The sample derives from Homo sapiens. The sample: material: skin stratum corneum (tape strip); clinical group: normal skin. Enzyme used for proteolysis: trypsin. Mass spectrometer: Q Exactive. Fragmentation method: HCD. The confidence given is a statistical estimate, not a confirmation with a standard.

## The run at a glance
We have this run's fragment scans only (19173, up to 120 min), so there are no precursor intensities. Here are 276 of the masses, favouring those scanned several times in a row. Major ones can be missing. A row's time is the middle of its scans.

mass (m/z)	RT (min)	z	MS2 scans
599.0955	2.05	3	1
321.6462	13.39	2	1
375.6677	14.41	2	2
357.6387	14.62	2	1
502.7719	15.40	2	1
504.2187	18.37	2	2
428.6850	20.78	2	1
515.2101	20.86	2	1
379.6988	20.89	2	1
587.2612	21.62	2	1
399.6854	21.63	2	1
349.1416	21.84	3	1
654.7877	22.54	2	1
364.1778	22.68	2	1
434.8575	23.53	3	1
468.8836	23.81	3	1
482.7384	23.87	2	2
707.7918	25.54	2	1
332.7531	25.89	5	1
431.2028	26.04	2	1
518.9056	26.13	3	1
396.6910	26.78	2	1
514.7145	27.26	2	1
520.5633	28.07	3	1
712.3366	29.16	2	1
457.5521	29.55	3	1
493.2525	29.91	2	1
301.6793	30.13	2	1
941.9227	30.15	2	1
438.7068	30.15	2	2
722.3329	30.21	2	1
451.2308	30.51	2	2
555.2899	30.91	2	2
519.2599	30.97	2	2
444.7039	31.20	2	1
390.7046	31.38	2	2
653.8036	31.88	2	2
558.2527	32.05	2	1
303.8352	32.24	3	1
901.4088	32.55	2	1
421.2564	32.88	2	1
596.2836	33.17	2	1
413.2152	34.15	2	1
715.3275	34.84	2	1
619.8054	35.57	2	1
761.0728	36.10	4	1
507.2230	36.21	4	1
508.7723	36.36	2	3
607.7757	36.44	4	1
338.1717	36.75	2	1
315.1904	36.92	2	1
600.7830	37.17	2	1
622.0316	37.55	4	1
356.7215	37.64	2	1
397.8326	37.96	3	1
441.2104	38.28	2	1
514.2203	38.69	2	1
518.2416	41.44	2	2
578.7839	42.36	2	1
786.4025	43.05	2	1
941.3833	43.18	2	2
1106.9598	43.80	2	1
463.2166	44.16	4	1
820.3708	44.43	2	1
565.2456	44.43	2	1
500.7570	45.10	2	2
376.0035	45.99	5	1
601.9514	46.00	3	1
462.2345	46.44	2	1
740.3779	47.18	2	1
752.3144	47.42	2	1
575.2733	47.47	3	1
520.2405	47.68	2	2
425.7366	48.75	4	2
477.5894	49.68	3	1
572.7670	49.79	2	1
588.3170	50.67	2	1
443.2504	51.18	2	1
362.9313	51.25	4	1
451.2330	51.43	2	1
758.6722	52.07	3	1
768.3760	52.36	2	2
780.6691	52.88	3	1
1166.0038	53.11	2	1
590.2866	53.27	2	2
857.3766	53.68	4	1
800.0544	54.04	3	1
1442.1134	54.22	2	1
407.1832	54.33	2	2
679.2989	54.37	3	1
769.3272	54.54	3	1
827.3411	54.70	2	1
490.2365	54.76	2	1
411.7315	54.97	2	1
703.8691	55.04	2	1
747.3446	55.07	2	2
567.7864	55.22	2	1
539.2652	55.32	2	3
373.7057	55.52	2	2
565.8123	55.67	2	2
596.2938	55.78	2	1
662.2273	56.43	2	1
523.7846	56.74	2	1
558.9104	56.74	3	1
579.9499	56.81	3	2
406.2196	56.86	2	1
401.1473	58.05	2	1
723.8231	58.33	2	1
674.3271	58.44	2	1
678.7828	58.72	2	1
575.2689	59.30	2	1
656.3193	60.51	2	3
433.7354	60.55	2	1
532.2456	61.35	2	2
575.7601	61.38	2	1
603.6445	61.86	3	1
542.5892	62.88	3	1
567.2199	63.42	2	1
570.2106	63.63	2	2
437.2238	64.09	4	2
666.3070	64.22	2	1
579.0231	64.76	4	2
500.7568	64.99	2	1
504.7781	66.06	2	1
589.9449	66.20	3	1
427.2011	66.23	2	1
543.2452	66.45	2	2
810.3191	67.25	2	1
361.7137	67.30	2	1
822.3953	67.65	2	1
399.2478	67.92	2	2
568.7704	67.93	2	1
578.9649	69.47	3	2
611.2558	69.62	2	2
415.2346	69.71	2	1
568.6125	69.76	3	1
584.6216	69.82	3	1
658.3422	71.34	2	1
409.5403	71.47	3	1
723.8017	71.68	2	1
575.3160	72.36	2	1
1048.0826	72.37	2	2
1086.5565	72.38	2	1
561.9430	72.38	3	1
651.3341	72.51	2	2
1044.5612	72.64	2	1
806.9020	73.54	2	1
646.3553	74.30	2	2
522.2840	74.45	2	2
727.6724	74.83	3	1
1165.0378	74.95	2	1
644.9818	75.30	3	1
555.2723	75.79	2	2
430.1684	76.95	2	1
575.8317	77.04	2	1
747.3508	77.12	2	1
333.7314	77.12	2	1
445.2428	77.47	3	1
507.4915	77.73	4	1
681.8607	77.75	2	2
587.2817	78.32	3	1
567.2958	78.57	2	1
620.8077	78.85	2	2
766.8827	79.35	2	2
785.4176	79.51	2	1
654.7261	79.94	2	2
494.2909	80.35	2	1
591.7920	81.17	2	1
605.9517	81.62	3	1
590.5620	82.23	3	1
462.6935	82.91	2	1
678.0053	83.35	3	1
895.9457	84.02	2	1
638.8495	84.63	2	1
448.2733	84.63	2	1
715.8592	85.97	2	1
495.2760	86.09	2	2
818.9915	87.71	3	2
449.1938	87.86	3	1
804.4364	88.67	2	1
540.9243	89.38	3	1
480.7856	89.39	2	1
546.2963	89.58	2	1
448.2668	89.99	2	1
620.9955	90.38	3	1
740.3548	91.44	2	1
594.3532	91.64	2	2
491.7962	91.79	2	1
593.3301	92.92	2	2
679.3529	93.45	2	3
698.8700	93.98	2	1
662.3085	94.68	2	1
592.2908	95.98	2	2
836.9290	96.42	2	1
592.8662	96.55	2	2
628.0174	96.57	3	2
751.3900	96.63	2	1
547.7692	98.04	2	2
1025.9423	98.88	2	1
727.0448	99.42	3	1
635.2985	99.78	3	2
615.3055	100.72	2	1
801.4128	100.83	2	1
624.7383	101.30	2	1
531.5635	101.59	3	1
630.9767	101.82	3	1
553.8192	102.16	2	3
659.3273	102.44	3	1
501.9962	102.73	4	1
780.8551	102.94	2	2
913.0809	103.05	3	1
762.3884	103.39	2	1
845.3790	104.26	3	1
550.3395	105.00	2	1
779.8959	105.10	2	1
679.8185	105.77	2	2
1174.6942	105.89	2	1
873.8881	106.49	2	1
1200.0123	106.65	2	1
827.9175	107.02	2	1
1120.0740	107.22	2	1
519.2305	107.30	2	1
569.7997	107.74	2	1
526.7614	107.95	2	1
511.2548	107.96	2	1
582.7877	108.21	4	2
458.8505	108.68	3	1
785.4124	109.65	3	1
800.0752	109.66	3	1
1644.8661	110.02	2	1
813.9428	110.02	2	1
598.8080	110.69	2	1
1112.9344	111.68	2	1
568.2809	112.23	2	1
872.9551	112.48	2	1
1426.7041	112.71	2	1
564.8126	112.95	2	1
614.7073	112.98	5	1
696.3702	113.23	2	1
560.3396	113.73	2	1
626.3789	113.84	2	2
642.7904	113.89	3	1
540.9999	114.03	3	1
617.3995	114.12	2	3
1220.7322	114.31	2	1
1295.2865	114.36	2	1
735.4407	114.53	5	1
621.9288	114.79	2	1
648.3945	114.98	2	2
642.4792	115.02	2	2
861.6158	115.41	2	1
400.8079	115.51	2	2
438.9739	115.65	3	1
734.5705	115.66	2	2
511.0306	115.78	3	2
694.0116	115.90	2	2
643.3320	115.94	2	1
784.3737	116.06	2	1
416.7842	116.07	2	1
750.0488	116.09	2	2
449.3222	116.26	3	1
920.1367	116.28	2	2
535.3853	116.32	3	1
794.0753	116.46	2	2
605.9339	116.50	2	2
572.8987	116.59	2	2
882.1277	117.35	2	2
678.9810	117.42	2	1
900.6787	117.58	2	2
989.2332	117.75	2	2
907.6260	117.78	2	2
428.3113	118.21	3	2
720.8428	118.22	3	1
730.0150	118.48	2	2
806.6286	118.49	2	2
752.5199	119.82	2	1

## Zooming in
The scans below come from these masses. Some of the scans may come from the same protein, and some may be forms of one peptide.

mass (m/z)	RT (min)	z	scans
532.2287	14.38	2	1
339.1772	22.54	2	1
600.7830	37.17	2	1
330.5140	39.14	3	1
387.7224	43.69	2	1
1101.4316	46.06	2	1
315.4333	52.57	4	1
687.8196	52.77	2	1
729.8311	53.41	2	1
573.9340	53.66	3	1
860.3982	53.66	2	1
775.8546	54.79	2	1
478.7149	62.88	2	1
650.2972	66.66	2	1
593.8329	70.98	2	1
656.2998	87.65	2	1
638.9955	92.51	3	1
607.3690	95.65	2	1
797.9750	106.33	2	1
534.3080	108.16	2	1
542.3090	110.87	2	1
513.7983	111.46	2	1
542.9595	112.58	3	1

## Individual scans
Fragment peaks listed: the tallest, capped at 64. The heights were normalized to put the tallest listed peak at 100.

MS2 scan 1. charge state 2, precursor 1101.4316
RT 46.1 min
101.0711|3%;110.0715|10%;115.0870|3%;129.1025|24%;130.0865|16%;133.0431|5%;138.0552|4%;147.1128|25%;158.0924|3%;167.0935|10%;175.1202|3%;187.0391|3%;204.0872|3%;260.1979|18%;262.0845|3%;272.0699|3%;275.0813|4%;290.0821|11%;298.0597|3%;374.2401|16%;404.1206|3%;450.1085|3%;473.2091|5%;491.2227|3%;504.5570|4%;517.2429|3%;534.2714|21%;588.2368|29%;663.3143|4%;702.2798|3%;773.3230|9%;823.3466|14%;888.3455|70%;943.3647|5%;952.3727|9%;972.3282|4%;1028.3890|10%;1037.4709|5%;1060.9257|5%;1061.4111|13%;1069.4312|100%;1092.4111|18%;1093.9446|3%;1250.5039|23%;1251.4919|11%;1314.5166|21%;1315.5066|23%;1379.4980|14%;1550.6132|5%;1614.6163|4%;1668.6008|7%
Matched peaks:
mz,ion
129.1025,y1-H2O
130.0865,y1-NH3
133.0431,imm(C(cam))
147.1128,y1
260.1979,y2
262.0845,int. EC[Carbamidomethyl]-CO
272.0699,int. EC[Carbamidomethyl]-H2O
275.0813,int. C[Carbamidomethyl]N
290.0821,int. EC[Carbamidomethyl]
374.2401,y3
404.1206,int. EC[Carbamidomethyl]N
450.1085,int. C[Carbamidomethyl]EC[Carbamidomethyl]
473.2091,b4
517.2429,y4-NH3
534.2714,y4
588.2368,b5
663.3143,y5
702.2798,b7
773.3230,b8
823.3466,y6
888.3455,b9
943.3647,y17++
952.3727,y7
1028.3890,b19++
1069.4312,prec-CH4SO++
1092.4111,b11
1314.5166,y11
1379.4980,b14
1550.6132,y15-CH4SO
1614.6163,y15
1668.6008,b16
ID: [Carbamidomethyl]-GSDRDGGADGM[Oxidation]SAEC[Carbamidomethyl]EC[Carbamidomethyl]NIK [70%]
From: Desmoglein-1 (DSG1, Q02413), if the peptide is right

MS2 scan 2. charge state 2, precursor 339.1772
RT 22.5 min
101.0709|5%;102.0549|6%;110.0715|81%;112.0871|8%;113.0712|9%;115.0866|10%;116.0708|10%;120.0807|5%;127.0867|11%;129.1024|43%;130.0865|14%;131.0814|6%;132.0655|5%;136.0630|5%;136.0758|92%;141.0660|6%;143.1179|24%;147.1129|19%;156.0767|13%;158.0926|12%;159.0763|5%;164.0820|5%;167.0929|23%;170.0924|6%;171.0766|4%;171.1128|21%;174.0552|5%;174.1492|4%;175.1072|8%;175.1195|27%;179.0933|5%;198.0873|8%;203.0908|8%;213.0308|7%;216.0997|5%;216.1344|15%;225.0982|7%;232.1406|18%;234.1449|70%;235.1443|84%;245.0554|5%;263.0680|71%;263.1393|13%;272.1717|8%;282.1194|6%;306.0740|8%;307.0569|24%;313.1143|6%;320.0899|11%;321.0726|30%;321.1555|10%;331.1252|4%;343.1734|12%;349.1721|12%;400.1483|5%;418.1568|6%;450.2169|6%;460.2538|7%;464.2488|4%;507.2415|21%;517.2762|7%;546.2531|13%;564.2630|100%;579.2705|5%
Matched peaks:
mz,ion
129.1024,y1-H2O
130.0865,y1-NH3
143.1179,a2
147.1129,y1
171.1128,b2
198.0873,int. GGT-H2O
216.0997,int. GGT
216.1344,y2-H2O
234.1449,y2
331.1252,int. GGTD
349.1721,y3
450.2169,y4
507.2415,y5
546.2531,y6-H2O
564.2630,y6
ID: LGGTDSK [99%]
From: Cathepsin D (CTSD, P07339)

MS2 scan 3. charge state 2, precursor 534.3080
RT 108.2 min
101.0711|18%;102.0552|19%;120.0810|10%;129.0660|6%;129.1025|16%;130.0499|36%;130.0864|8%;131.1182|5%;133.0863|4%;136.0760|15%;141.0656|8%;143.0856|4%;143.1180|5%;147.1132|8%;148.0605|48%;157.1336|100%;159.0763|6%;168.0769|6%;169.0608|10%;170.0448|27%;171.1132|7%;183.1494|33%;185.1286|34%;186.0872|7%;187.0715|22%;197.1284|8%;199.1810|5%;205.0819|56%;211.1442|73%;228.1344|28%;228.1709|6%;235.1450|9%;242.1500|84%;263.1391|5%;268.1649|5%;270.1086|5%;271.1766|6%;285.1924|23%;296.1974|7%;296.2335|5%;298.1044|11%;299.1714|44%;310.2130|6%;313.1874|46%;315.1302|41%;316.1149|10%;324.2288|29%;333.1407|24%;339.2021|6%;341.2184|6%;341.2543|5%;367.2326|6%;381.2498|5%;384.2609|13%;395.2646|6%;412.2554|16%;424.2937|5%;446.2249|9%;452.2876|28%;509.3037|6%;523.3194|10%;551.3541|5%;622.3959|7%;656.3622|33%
Matched peaks:
mz,ion
101.0711,imm(Q)
102.0552,imm(E)
129.0660,int. GA
130.0499,y1-H2O
143.1180,int. IG-CO
148.0605,y1
157.1336,a2
171.1132,int. IG
183.1494,int. PL-CO
185.1286,b2
186.0872,int. QG
187.0715,y2-H2O
197.1284,int. VP
205.0819,y2
211.1442,int. PL
228.1344,int. GAV
242.1500,b3
268.1649,int. AVP
285.1924,a4
299.1714,int. IQG
310.2130,int. VPL
313.1874,b4
315.1302,y3-H2O
316.1149,y3-NH3
324.2288,int. PLI
333.1407,y3
341.2184,int. IGAV
381.2498,int. AVPL
384.2609,a5
412.2554,b5
446.2249,y4
452.2876,int. PLIQ
509.3037,b6
622.3959,b7
656.3622,y6
ID: AIGAVPLIQGE [99%]
From: Cathepsin D (CTSD, P07339)

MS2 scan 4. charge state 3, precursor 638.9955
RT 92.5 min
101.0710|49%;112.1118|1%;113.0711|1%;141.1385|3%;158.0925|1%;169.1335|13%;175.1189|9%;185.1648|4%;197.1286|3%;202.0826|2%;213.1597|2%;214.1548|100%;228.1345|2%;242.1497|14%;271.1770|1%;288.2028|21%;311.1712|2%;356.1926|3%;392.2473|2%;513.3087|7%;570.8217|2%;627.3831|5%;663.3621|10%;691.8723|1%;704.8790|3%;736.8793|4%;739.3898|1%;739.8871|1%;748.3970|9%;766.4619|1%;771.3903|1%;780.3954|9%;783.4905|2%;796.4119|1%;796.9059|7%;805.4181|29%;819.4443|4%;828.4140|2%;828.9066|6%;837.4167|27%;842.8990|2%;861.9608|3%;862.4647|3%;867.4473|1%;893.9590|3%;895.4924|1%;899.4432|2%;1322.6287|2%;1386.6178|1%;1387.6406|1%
Matched peaks:
mz,ion
101.0710,a1
158.0925,y1-NH3
175.1189,y1
202.0826,int. NS
214.1548,a2
228.1345,int. LN
242.1497,b2
271.1770,y2-NH3
288.2028,y2
356.1926,b3
392.2473,y6++
513.3087,y8++
570.8217,y9++
627.3831,y5
663.3621,y11++
704.8790,y12-CH4SO++
736.8793,y12++
748.3970,y13-CH4SO++
766.4619,y6-NH3
771.3903,y13-H2O++
780.3954,y13++
783.4905,y6
805.4181,y14-CH4SO++
828.4140,y14-H2O++
828.9066,y14-NH3++
837.4167,y14++
861.9608,y15-CH4SO++
862.4647,y15-CH4SO++ M+1
893.9590,y15++
895.4924,y7-NH3
ID: [Carbamidomethyl]-ALNSM[Oxidation]GQDLERPLELR [85%]
From: Desmoglein-1 (DSG1, Q02413)

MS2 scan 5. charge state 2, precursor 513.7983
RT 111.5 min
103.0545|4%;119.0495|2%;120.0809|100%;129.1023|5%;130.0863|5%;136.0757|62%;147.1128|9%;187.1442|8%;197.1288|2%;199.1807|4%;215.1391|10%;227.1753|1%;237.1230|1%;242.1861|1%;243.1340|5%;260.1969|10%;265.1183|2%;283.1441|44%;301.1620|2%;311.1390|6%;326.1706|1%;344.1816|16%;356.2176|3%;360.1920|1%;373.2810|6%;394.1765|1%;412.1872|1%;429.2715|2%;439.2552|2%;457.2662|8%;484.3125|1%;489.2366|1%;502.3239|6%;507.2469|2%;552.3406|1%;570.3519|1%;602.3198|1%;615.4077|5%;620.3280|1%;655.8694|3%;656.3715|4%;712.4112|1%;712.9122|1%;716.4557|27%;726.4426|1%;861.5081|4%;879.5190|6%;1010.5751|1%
Matched peaks:
mz,ion
120.0809,imm(F)
129.1023,y1-H2O
130.0863,y1-NH3
136.0757,imm(Y)
147.1128,y1
187.1442,int. TI-CO
197.1288,int. TI-H2O
199.1807,int. IL-CO
215.1391,int. TI
227.1753,int. IL
237.1230,int. YT-CO
242.1861,y2-H2O
243.1340,int. IE
260.1969,y2
265.1183,int. YT
283.1441,a2
311.1390,b2
326.1706,int. TIE-H2O
344.1816,int. TIE
356.2176,int. IEI
373.2810,y3
394.1765,b3-H2O
412.1872,b3
457.2662,int. TIEI
484.3125,y4-H2O
502.3239,y4
507.2469,int. YTIE
615.4077,y5
716.4557,y6
861.5081,y7-H2O
879.5190,y7
ID: FYTIEILK [99%]
From: Prolactin-inducible protein (PIP, P12273)

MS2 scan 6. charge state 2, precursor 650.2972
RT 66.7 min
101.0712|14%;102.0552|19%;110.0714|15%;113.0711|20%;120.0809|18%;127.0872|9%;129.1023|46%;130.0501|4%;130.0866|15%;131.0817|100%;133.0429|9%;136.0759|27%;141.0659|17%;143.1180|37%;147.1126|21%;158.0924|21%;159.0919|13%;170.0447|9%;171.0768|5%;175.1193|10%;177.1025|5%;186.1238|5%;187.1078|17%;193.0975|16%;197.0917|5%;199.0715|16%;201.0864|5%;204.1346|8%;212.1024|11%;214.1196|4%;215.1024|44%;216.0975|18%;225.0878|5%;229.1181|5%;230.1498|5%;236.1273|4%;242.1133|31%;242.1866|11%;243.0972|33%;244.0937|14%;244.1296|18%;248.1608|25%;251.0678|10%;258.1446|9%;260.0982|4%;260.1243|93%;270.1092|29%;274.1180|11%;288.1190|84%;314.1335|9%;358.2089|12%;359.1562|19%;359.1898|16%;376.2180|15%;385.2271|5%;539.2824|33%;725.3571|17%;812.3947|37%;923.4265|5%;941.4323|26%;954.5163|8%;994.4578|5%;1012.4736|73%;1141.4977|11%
Matched peaks:
mz,ion
101.0712,imm(Q)
102.0552,imm(E)
129.1023,y1-H2O
130.0866,y1-NH3
131.0817,a1
136.0759,imm(Y)
147.1126,y1
159.0919,imm(W)
201.0864,int. EA
230.1498,y2-H2O
248.1608,y2
260.1243,a2
270.1092,b2-H2O
274.1180,int. SW
288.1190,b2
358.2089,y3-H2O
359.1562,b3
359.1898,y3-NH3
376.2180,y3
539.2824,y4
725.3571,y5
812.3947,y6
923.4265,y7-H2O
941.4323,y7
994.4578,y8-H2O
1012.4736,y8
ID: [Carbamidomethyl]-TEAESWYQTK [60%]; else TE[Carbamidomethyl]AESWYQTK [5%]
These differ only in where the modification sits.
From: Keratin, type II cytoskeletal 5 (KRT5, P13647) (or a close relative), if the peptide is right

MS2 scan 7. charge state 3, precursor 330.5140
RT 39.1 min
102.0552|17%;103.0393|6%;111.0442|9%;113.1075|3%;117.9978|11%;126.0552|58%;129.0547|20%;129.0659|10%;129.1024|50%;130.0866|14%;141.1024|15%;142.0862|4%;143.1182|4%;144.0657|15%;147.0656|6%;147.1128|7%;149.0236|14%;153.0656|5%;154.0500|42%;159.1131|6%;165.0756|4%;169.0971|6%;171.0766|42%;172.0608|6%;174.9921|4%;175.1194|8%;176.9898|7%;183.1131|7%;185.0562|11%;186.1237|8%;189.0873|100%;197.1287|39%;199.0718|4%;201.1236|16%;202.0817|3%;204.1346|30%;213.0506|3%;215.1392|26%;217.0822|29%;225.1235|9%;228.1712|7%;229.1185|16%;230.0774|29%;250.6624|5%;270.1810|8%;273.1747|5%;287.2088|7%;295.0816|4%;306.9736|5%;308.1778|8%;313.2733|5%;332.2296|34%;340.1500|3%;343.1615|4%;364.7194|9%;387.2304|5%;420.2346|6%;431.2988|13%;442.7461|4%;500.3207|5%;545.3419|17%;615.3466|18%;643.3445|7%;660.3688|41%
Matched peaks:
mz,ion
102.0552,imm(E)
129.1024,y1-H2O
130.0866,y1-NH3
147.1128,y1
189.0873,a2
199.0718,b2-H2O
217.0822,b2
273.1747,y4++
332.2296,y2
343.1615,int. IDN
387.2304,y6++
431.2988,y3
442.7461,y7-H2O++
545.3419,y4
643.3445,y5-NH3
660.3688,y5
ID: SEIDNVK[Carbamidomethyl]K [75%]
From: Keratin, type II cytoskeletal 1 (KRT1, P04264) (or a close relative), if the peptide is right

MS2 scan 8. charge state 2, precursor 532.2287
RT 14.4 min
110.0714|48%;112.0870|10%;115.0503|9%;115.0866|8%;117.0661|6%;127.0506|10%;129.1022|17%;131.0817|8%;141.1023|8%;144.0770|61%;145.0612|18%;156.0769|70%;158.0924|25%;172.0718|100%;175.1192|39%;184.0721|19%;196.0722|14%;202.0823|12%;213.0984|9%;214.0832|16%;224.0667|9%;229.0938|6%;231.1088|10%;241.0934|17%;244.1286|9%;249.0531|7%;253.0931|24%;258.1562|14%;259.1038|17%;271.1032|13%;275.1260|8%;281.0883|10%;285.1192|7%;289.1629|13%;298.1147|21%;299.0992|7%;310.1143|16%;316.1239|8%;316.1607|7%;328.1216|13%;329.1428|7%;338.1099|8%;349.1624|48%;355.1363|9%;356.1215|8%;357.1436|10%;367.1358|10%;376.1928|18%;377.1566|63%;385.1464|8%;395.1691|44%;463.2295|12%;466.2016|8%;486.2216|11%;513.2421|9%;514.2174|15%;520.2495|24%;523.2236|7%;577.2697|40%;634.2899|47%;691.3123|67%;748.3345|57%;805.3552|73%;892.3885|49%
Matched peaks:
mz,ion
112.0870,imm(R-NH3)
115.0503,b1
117.0661,int. GS-CO
127.0506,int. GS-H2O
144.0770,a2
145.0612,int. GS
158.0924,y1-NH3
172.0718,b2
175.1192,y1
184.0721,int. GSG-H2O
202.0823,int. GSG
229.0938,int. GGGG
231.1088,a3
241.0934,b3-H2O
259.1038,b3
289.1629,y3
298.1147,b4-H2O
316.1239,b4
355.1363,b5-H2O
376.1928,y4
463.2295,y5
466.2016,y13-H2O++
520.2495,y6
523.2236,prec-H2O++
577.2697,y7
634.2899,y8
691.3123,y9
748.3345,y10
805.3552,y11
892.3885,y12
ID: [Carbamidomethyl]-GGSGGGGGGSSGGR [85%]
From: Keratin, type II cytoskeletal 1 (KRT1, P04264) (or a close relative)

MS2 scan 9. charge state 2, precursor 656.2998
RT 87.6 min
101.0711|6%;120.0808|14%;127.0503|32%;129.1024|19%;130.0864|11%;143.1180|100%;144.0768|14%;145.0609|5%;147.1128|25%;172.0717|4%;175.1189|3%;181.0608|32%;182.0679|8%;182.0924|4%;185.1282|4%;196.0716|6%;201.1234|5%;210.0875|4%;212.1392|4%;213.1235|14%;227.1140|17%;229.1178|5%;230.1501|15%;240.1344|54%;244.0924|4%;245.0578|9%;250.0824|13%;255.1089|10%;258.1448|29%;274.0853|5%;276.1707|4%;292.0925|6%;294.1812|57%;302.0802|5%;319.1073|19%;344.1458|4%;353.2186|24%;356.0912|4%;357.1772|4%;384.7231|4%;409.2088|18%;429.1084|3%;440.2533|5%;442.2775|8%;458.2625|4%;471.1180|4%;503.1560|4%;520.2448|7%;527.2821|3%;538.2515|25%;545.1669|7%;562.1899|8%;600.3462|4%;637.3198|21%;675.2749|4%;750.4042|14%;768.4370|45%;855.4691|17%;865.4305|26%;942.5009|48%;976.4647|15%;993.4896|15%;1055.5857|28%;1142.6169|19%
Matched peaks:
mz,ion
101.0711,imm(Q)
120.0808,imm(F)
129.1024,y1-H2O
130.0864,y1-NH3
144.0768,a1
147.1128,y1
172.0717,b1
255.1089,b2-CH4SO
276.1707,y2-H2O
294.1812,y2
302.0802,b2-NH3
319.1073,b2
344.1458,int. VED
357.1772,int. QDL
409.2088,y3
520.2448,y4-H2O
538.2515,y4
545.1669,b4-NH3
562.1899,b4
637.3198,y5
675.2749,b5
750.4042,y6
865.4305,y7
976.4647,y8-NH3
993.4896,y8
ID: [Carbamidomethyl]-NM[Oxidation]QDLVEDFK [85%]
From: Keratin, type II cytoskeletal 5 (KRT5, P13647) (or a close relative)

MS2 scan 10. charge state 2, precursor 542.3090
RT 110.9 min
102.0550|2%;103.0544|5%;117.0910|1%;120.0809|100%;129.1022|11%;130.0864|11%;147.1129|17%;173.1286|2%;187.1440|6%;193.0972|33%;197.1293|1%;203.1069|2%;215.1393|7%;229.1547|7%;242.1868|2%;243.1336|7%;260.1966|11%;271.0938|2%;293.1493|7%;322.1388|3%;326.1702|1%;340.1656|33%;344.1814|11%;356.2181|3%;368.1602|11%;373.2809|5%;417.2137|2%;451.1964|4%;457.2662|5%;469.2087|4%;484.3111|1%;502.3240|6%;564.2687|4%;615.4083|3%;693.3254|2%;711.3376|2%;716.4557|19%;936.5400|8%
Matched peaks:
mz,ion
102.0550,imm(E)
120.0809,imm(F)
129.1022,y1-H2O
130.0864,y1-NH3
147.1129,y1
187.1440,int. TI-CO
197.1293,int. TI-H2O
215.1393,int. TI
242.1868,y2-H2O
243.1336,int. IE
260.1966,y2
326.1702,int. TIE-H2O
340.1656,a2
344.1814,int. TIE
356.2181,int. IEI
368.1602,b2
373.2809,y3
451.1964,b3-H2O
457.2662,int. TIEI
469.2087,b3
484.3111,y4-H2O
502.3240,y4
615.4083,y5
693.3254,b5-H2O
711.3376,b5
716.4557,y6
ID: [Carbamidomethyl]-FYTIEILK [40%]
From: Prolactin-inducible protein (PIP, P12273), if the peptide is right

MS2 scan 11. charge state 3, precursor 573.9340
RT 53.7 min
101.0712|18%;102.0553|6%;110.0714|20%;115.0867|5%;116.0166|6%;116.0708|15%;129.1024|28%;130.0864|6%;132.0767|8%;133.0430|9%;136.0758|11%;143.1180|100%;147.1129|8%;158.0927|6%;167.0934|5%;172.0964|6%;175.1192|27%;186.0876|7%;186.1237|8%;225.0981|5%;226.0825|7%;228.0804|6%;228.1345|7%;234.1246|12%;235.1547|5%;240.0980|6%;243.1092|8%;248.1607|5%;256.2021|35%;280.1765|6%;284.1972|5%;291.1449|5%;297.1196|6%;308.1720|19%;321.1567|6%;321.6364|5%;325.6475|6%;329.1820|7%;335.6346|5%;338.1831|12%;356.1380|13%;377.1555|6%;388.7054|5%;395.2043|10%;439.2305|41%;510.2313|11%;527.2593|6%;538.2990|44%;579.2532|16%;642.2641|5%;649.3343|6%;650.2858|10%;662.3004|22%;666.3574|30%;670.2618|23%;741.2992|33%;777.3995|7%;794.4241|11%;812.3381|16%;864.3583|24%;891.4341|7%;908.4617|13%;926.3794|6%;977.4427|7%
Matched peaks:
mz,ion
101.0712,imm(Q)
110.0714,imm(H)
133.0430,imm(C(cam))
136.0758,imm(Y)
143.1180,a1
158.0927,y1-NH3
175.1192,y1
186.0876,int. AN
225.0981,int. HS
228.1345,int. QV
243.1092,int. NQ
280.1765,a2
308.1720,b2
321.1567,y2-NH3
329.1820,int. QVT
335.6346,b5++
338.1831,y2
388.7054,y6-H2O++
395.2043,b3
439.2305,y3
510.2313,b4
538.2990,y4
642.2641,a5
649.3343,y5-NH3
666.3574,y5
670.2618,b5
741.2992,b6
794.4241,y6
812.3381,b7
891.4341,y7-NH3
908.4617,y7
926.3794,b8
ID: [Carbamidomethyl]-IHSDC[Carbamidomethyl]AANQQVTYR [45%]; else IH[Carbamidomethyl]SDC[Carbamidomethyl]AANQQVTYR [30%]
These differ only in where the modification sits.
From: Desmoglein-1 (DSG1, Q02413), if the peptide is right

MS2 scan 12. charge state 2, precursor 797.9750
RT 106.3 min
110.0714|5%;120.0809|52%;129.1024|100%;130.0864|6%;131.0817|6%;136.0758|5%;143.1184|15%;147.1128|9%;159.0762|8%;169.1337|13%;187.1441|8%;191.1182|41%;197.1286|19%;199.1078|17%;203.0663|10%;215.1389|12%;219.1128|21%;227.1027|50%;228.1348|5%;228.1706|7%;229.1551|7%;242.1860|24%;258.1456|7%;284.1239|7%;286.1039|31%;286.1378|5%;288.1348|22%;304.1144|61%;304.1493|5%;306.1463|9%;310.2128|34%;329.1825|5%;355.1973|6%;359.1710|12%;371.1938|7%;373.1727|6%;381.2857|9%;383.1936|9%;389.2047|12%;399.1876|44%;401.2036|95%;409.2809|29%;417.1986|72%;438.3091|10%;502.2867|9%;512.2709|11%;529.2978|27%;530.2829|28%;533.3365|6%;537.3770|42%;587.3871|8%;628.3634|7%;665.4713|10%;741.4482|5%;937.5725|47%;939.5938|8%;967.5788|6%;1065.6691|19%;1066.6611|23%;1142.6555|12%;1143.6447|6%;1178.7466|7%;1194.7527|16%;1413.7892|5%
Matched peaks:
mz,ion
169.1337,int. PV-CO
187.1441,int. TL-CO
197.1286,int. PV
199.1078,int. PE-CO
203.0663,b2
215.1389,int. TL
227.1027,int. PE
228.1706,int. VK
242.1860,int. IK
284.1239,int. PEG
286.1039,b3-H2O
286.1378,y3-H2O
304.1144,b3
304.1493,y3
310.2128,int. PVL
355.1973,int. KPE
383.1936,y4-H2O
389.2047,a4
399.1876,b4-H2O
401.2036,y4
409.2809,int. PVLV
417.1986,b4
438.3091,int. IKPV
502.2867,a5
512.2709,b5-H2O
529.2978,y5
530.2829,b5
533.3365,y10++
537.3770,int. PVLVK
628.3634,y6
741.4482,y7
937.5725,y9
939.5938,a9
967.5788,b9
1065.6691,y10
1066.6611,b10
1178.7466,y11
1194.7527,b11
ID: SDTLIKPVLVKPEGV [99%]
From: Alpha-2-macroglobulin-like protein 1 (A2ML1, A8K2U0)

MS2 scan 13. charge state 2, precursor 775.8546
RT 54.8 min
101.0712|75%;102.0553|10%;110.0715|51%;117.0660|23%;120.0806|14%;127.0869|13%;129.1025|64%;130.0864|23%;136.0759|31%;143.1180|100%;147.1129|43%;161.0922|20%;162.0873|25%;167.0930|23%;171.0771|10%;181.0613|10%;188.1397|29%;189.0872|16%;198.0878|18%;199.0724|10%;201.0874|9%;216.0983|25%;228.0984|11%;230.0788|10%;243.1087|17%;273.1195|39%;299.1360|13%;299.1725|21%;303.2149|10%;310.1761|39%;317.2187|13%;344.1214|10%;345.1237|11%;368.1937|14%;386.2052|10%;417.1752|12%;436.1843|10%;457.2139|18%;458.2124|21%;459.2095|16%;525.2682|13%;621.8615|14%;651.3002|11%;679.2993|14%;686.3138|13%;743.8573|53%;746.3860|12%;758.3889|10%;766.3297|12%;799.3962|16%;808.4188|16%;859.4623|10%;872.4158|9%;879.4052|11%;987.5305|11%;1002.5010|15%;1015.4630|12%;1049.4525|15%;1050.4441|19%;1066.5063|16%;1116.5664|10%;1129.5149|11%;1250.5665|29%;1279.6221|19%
Matched peaks:
mz,ion
101.0712,imm(Q)
102.0553,imm(E)
110.0715,imm(H)
120.0806,imm(F)
129.1025,y1-H2O
130.0864,y1-NH3
136.0759,imm(Y)
147.1129,y1
201.0874,b2
310.1761,y2
525.2682,y4
651.3002,a5
679.2993,b5
743.8573,prec-CH4SO++
766.3297,b6
808.4188,y7-CH4SO
872.4158,y7
879.4052,b7
1002.5010,y8-CH4SO
1066.5063,y8
ID: AEFHH[Carbamidomethyl]SIM[Oxidation]SQYK [75%]
From: Desmoglein-1 (DSG1, Q02413), if the peptide is right

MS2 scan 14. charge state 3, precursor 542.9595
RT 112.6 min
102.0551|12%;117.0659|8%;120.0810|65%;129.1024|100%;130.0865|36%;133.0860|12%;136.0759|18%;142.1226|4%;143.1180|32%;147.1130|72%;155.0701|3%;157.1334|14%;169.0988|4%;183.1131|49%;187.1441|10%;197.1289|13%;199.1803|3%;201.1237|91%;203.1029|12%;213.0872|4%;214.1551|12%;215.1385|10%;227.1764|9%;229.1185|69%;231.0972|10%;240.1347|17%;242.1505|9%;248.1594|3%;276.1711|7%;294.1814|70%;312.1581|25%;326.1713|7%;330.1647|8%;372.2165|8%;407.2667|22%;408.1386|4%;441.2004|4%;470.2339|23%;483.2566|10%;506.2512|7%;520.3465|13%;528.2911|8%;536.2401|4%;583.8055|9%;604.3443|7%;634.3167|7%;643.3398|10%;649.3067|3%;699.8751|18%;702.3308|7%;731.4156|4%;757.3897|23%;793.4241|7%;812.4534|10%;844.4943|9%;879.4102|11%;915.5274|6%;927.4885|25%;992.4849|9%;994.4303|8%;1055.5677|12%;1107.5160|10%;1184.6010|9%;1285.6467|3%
Matched peaks:
mz,ion
102.0551,imm(E)
120.0810,imm(F)
129.1024,y1-H2O
130.0865,y1-NH3
136.0759,imm(Y)
147.1130,y1
187.1441,int. LT-CO
197.1289,int. LT-H2O
199.1803,int. IL-CO
201.1237,a2
203.1029,int. TE-CO
213.0872,int. TE-H2O
215.1385,int. LT
227.1764,int. IL
229.1185,b2
231.0972,int. TE
276.1711,y2-H2O
294.1814,y2
330.1647,int. DLT
407.2667,y3
408.1386,int. DYE
520.3465,y4
528.2911,y8++
583.8055,y9-H2O++
643.3398,y10++
699.8751,y11++
757.3897,y12++
812.4534,y6
927.4885,y7
1055.5677,y8
1107.5160,b9
1184.6010,y9
1285.6467,y10
ID: LDLTEKDYEILFK [99%]
From: Gamma-glutamyl hydrolase (GGH, Q92820)

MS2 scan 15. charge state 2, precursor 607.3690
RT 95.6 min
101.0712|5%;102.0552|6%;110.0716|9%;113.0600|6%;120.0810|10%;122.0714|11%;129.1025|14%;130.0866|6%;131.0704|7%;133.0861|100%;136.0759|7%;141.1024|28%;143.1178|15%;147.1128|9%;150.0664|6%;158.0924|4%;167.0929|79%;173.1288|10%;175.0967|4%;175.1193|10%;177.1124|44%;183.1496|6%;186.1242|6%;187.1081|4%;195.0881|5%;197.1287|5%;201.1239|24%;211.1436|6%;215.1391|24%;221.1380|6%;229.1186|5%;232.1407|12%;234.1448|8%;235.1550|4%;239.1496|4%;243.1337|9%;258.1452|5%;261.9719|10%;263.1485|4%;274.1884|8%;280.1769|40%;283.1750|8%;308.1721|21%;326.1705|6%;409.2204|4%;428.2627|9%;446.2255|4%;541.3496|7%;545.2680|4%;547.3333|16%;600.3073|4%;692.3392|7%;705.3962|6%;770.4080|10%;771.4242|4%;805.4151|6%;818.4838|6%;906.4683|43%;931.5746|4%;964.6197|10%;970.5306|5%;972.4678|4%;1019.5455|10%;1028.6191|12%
Matched peaks:
mz,ion
101.0712,imm(Q)
129.1025,y1-H2O
130.0866,y1-NH3
147.1128,y1
186.1242,b1
258.1452,y2-NH3
283.1750,b2
705.3962,y6
818.4838,y7
931.5746,y8
964.6197,y9-CH4SO
1028.6191,y9
ID: [Carbamidomethyl]-KPIIGILM[Oxidation]QK [35%]; else K[Carbamidomethyl]PIIGILM[Oxidation]QK [5%]
These differ only in where the modification sits.
From: Gamma-glutamyl hydrolase (GGH, Q92820), if the peptide is right

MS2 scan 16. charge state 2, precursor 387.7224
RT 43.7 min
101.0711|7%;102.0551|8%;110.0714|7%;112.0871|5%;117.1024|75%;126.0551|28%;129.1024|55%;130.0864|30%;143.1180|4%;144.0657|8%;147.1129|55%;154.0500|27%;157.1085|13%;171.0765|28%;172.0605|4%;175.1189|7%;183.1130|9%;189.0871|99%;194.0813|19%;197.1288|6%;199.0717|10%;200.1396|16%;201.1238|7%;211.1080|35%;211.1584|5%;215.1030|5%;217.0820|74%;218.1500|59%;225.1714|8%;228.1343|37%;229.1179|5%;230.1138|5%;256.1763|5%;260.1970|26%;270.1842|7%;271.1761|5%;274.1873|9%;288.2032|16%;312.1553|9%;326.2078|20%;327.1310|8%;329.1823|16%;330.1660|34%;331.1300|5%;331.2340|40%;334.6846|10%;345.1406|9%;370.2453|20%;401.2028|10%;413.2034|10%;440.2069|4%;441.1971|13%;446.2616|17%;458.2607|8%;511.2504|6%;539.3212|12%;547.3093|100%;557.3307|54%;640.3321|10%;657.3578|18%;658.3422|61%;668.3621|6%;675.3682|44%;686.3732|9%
Matched peaks:
mz,ion
101.0711,imm(Q)
129.1024,y1-H2O
130.0864,y1-NH3
147.1129,y1
200.1396,a2
201.1238,y2-NH3
211.1080,b2-NH3
218.1500,y2
228.1343,b2
312.1553,b3-NH3
327.1310,int. QTD-H2O
329.1823,b3
330.1660,int. TDL
331.2340,y3
345.1406,int. QTD
401.2028,int. TDLA
446.2616,y4
547.3093,y5
657.3578,y6-H2O
658.3422,y6-NH3
675.3682,y6
ID: VQTDLAK [99%]
From: Alpha-2-macroglobulin-like protein 1 (A2ML1, A8K2U0)

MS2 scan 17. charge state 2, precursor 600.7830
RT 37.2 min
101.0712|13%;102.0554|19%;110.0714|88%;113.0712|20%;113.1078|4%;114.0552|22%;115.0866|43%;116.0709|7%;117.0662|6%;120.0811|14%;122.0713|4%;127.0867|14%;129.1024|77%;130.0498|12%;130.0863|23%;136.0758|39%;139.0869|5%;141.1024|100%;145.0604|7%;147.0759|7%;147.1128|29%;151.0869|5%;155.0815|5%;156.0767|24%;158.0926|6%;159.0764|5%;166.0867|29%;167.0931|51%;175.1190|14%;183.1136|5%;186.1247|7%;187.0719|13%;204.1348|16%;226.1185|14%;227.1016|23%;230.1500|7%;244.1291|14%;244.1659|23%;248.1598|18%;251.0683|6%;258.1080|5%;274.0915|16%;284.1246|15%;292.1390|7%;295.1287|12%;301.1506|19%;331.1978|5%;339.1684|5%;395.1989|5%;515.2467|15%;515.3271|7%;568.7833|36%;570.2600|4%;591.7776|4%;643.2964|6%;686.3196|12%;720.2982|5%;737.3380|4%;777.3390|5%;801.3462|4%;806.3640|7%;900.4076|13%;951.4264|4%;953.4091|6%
Matched peaks:
mz,ion
129.1024,y1-H2O
130.0863,y1-NH3
136.0758,imm(Y)
147.1128,y1
186.1247,b1
230.1500,y2-H2O
248.1598,y2
284.1246,b2-NH3
301.1506,b2
331.1978,y3-CH4SO
395.1989,y3
515.2467,b4
568.7833,prec-CH4SO++
591.7776,prec-H2O++
643.2964,b6
686.3196,y6
801.3462,y7
806.3640,b7
900.4076,y8
953.4091,b8
ID: [Carbamidomethyl]-KDVDGAYM[Oxidation]TK [60%]; else KD[Carbamidomethyl]VDGAYM[Oxidation]TK [10%]; else K[Carbamidomethyl]DVDGAYM[Oxidation]TK [5%]
These differ only in where the modification sits.
From: Keratin, type II cytoskeletal 1 (KRT1, P04264) (or a close relative), if the peptide is right

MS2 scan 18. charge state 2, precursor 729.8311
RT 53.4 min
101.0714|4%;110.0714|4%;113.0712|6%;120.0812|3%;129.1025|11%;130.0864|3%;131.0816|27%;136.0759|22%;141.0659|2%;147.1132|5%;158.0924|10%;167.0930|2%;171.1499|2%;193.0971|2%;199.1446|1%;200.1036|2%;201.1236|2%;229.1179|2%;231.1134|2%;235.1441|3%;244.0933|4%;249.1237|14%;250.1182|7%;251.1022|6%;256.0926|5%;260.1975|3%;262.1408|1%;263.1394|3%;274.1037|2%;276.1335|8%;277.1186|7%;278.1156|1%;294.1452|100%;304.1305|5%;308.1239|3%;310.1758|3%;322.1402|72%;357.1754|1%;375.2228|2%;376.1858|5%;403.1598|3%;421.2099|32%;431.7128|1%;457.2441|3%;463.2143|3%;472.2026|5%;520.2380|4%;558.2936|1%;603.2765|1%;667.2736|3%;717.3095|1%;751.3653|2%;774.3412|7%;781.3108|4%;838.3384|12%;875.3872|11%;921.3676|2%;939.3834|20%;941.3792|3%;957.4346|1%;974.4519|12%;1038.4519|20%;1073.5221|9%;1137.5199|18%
Matched peaks:
mz,ion
129.1025,y1-H2O
130.0864,y1-NH3
131.0816,a1
136.0759,imm(Y)
147.1132,y1
171.1499,int. VV-CO
199.1446,int. VV
201.1236,int. VT
235.1441,int. YV-CO
262.1408,y2
263.1394,int. YV
294.1452,a2
304.1305,b2-H2O
322.1402,b2
376.1858,y3
421.2099,b3
463.2143,y4
520.2380,y5
603.2765,y6-CH4SO
667.2736,y6
774.3412,y8-CH4SO
781.3108,y7
838.3384,y8
875.3872,y9-CH4SO
921.3676,y9-H2O
939.3834,y9
974.4519,y10-CH4SO
1038.4519,y10
1073.5221,y11-CH4SO
1137.5199,y11
ID: [Carbamidomethyl]-TYVVTGNM[Oxidation]GSNDK [70%]
From: Desmoglein-1 (DSG1, Q02413), if the peptide is right

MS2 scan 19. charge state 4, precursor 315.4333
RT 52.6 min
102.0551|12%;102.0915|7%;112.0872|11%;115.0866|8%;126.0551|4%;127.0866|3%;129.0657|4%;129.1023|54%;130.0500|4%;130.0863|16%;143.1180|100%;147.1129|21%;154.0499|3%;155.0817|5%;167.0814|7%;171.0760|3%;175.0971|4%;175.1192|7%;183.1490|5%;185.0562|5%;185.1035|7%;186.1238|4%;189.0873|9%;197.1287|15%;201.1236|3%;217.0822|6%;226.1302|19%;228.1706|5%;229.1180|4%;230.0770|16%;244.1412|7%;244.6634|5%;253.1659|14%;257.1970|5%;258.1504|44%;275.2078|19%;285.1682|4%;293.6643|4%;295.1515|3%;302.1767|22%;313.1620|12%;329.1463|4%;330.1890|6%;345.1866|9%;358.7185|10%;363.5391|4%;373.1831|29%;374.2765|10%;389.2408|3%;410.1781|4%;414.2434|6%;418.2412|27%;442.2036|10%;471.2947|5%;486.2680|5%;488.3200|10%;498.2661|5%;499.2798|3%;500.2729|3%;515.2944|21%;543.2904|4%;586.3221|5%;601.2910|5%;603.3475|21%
Matched peaks:
mz,ion
102.0551,imm(E)
112.0872,imm(R-NH3)
129.1023,y1-H2O
130.0863,y1-NH3
143.1180,a1
147.1129,y1
244.6634,y4++
257.1970,y2-H2O
275.2078,y2
293.6643,y5-NH3++
302.1767,y5++
329.1463,int. DNV
358.7185,y6++
363.5391,y9+++
373.1831,int. RSE
374.2765,y3
414.2434,b3
471.2947,y4-NH3
486.2680,int. RSEI
488.3200,y4
515.2944,a4
543.2904,b4
586.3221,y5-NH3
603.3475,y5
ID: [Carbamidomethyl]-LRSEIDNVKK [75%]; else LRSE[Carbamidomethyl]IDNVKK [5%]
These differ only in where the modification sits.
From: Keratin, type II cytoskeletal 1 (KRT1, P04264) (or a close relative), if the peptide is right

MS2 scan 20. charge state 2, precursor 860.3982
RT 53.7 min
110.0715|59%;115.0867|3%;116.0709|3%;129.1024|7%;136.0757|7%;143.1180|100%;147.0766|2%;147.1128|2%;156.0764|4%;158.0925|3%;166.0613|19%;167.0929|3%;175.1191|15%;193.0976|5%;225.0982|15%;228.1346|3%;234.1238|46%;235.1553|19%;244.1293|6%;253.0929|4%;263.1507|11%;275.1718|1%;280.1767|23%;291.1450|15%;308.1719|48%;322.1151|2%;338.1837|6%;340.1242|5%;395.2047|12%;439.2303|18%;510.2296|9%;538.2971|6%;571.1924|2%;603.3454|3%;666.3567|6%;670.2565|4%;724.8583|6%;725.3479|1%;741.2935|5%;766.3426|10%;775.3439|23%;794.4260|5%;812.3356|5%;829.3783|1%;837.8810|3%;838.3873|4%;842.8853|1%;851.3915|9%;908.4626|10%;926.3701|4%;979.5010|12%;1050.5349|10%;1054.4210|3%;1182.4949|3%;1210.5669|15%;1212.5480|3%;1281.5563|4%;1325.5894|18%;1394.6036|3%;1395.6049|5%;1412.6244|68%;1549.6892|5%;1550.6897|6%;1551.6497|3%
Matched peaks:
mz,ion
110.0715,imm(H)
136.0757,imm(Y)
143.1180,a1
158.0925,y1-NH3
175.1191,y1
225.0982,int. HS
228.1346,int. QV
280.1767,a2
308.1719,b2
322.1151,int. HSD-H2O
338.1837,y2
340.1242,int. HSD
395.2047,b3
439.2303,y3
510.2296,b4
538.2971,y4
666.3567,y5
670.2565,b5
741.2935,b6
766.3426,y13-H2O++
775.3439,y13++
794.4260,y6
812.3356,b7
851.3915,prec-H2O++
908.4626,y7
926.3701,b8
979.5010,y8
1050.5349,y9
1054.4210,b9
1182.4949,b10
1210.5669,y10
1281.5563,b11
1325.5894,y11
1394.6036,y12-H2O
1395.6049,y12-NH3
1412.6244,y12
1549.6892,y13
1550.6897,y13 M+1
ID: [Carbamidomethyl]-IHSDC[Carbamidomethyl]AANQQVTYR [55%]
From: Desmoglein-1 (DSG1, Q02413), if the peptide is right

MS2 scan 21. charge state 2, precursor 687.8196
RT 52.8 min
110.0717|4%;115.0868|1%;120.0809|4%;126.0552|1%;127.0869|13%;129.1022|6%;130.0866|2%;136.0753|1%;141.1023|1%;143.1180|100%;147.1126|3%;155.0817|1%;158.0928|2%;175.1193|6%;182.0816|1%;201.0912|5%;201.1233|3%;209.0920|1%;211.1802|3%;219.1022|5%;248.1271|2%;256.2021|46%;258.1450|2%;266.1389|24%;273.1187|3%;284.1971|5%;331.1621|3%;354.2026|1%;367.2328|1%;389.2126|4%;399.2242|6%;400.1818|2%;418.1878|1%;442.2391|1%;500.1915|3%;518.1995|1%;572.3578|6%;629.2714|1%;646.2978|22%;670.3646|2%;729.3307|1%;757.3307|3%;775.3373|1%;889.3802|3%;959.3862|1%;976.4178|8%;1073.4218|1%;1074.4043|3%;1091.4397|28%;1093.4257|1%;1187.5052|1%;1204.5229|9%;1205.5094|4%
Matched peaks:
mz,ion
129.1022,y1-H2O
130.0866,y1-NH3
143.1180,a1
147.1126,y1
256.2021,a2
258.1450,y2-NH3
284.1971,b2
389.2126,y4
399.2242,b3
500.1915,int. PC[Carbamidomethyl]GGQ
629.2714,y6-NH3
646.2978,y6
729.3307,b6
757.3307,y7-H2O
775.3373,y7
889.3802,y8
959.3862,y9-NH3
976.4178,y9
1073.4218,y10-H2O
1074.4043,y10-NH3
1091.4397,y10
1187.5052,y11-NH3
1204.5229,y11
ID: [Carbamidomethyl]-ILDSNEPC[Carbamidomethyl]GGQK [85%]
From: Alpha-2-macroglobulin-like protein 1 (A2ML1, A8K2U0)

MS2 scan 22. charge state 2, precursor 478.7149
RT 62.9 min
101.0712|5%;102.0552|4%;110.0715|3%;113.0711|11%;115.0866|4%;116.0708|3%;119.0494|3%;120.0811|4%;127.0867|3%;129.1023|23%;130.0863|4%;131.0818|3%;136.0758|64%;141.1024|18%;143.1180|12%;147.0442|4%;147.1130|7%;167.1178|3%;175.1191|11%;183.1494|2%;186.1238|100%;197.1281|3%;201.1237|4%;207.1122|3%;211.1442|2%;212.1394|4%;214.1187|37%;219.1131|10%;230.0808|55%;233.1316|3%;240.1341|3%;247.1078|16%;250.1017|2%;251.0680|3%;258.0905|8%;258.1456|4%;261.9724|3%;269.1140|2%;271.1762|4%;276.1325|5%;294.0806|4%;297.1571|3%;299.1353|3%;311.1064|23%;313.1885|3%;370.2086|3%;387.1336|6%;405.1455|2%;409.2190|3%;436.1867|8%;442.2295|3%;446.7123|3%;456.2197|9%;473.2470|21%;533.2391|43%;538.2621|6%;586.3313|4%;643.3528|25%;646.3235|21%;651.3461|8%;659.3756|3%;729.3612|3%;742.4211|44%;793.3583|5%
Matched peaks:
mz,ion
102.0552,imm(E)
129.1023,y1-H2O
130.0863,y1-NH3
136.0758,imm(Y)
147.1130,y1
247.1078,b2-CH4SO
258.1456,y2-H2O
311.1064,b2
387.1336,int. PC[Carbamidomethyl]E
436.1867,y3
446.7123,prec-CH4SO++
533.2391,y4
646.3235,y5
729.3612,y6-CH4SO
793.3583,y6
ID: YM[Oxidation]IPC[Carbamidomethyl]EK [99%]
From: Cathepsin D (CTSD, P07339)

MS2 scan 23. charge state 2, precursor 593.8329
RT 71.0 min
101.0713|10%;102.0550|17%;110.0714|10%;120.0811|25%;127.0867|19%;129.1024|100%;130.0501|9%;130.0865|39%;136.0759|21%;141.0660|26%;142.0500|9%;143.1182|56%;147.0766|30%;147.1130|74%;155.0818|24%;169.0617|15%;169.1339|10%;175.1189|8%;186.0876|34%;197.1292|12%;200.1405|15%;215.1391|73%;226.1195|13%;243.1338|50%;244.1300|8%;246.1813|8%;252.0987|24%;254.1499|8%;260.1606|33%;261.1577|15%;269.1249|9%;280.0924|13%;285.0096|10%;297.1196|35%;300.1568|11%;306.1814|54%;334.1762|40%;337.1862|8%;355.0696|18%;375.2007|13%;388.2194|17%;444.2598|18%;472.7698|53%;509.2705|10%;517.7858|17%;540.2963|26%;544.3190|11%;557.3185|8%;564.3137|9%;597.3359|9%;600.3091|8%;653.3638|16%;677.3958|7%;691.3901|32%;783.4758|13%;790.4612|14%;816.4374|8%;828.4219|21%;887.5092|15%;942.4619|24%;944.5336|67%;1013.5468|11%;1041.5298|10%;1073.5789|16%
Matched peaks:
mz,ion
102.0550,imm(E)
120.0811,imm(F)
129.1024,y1-H2O
130.0865,y1-NH3
147.1130,y1
215.1391,a2
243.1338,b2
254.1499,int. GPV
300.1568,b3
388.2194,y4
444.2598,y8++
472.7698,y9++
544.3190,y5
691.3901,y6
790.4612,y7
887.5092,y8
944.5336,y9
1073.5789,y10
ID: IEGPVFRPGSK [99%]
From: Desmoglein-1 (DSG1, Q02413)

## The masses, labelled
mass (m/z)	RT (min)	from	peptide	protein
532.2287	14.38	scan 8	[Carbamidomethyl]-GGSGGGGGGSSGGR	KRT1 (or a close relative)
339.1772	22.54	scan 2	LGGTDSK	CTSD
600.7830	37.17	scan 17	[Carbamidomethyl]-KDVDGAYM[Oxidation]TK (uncertain)	KRT1 (or a close relative), if the peptide is right
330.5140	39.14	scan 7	SEIDNVK[Carbamidomethyl]K (uncertain)	KRT1 (or a close relative), if the peptide is right
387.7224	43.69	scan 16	VQTDLAK	A2ML1
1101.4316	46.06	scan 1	[Carbamidomethyl]-GSDRDGGADGM[Oxidation]SAEC[Carbamidomethyl]EC[Carbamidomethyl]NIK (uncertain)	DSG1, if the peptide is right
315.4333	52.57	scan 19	[Carbamidomethyl]-LRSEIDNVKK (uncertain)	KRT1 (or a close relative), if the peptide is right
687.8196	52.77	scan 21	[Carbamidomethyl]-ILDSNEPC[Carbamidomethyl]GGQK	A2ML1
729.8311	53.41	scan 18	[Carbamidomethyl]-TYVVTGNM[Oxidation]GSNDK (uncertain)	DSG1, if the peptide is right
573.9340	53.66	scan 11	[Carbamidomethyl]-IHSDC[Carbamidomethyl]AANQQVTYR (only a guess)	DSG1, if the peptide is right
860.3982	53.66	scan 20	[Carbamidomethyl]-IHSDC[Carbamidomethyl]AANQQVTYR (uncertain)	DSG1, if the peptide is right
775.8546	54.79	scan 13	AEFHH[Carbamidomethyl]SIM[Oxidation]SQYK (uncertain)	DSG1, if the peptide is right
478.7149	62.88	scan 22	YM[Oxidation]IPC[Carbamidomethyl]EK	CTSD
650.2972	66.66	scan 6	[Carbamidomethyl]-TEAESWYQTK (uncertain)	KRT5 (or a close relative), if the peptide is right
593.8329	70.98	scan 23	IEGPVFRPGSK	DSG1
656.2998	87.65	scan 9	[Carbamidomethyl]-NM[Oxidation]QDLVEDFK	KRT5 (or a close relative)
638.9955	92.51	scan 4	[Carbamidomethyl]-ALNSM[Oxidation]GQDLERPLELR	DSG1
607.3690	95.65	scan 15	[Carbamidomethyl]-KPIIGILM[Oxidation]QK (only a guess)	GGH, if the peptide is right
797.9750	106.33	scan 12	SDTLIKPVLVKPEGV	A2ML1
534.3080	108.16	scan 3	AIGAVPLIQGE	CTSD
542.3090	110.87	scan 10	[Carbamidomethyl]-FYTIEILK (only a guess)	PIP, if the peptide is right
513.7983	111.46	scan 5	FYTIEILK	PIP
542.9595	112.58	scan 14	LDLTEKDYEILFK	GGH

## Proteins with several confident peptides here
- Scans 2, 3 and 22: 3 peptides of Cathepsin D (CTSD, P07339). These scans cover residues 247-253 and 314-331 of its 412 residues.
- Scans 4 and 23: 2 peptides of Desmoglein-1 (DSG1, Q02413). These scans cover residues 129-144 and 380-390 of its 1049 residues. Scans 1, 11, 13, 18 and 20 may belong here too.
- Scans 12, 16 and 21: 3 peptides of Alpha-2-macroglobulin-like protein 1 (A2ML1, A8K2U0). These scans cover residues 822-828, 874-885 and 894-908 of its 1454 residues.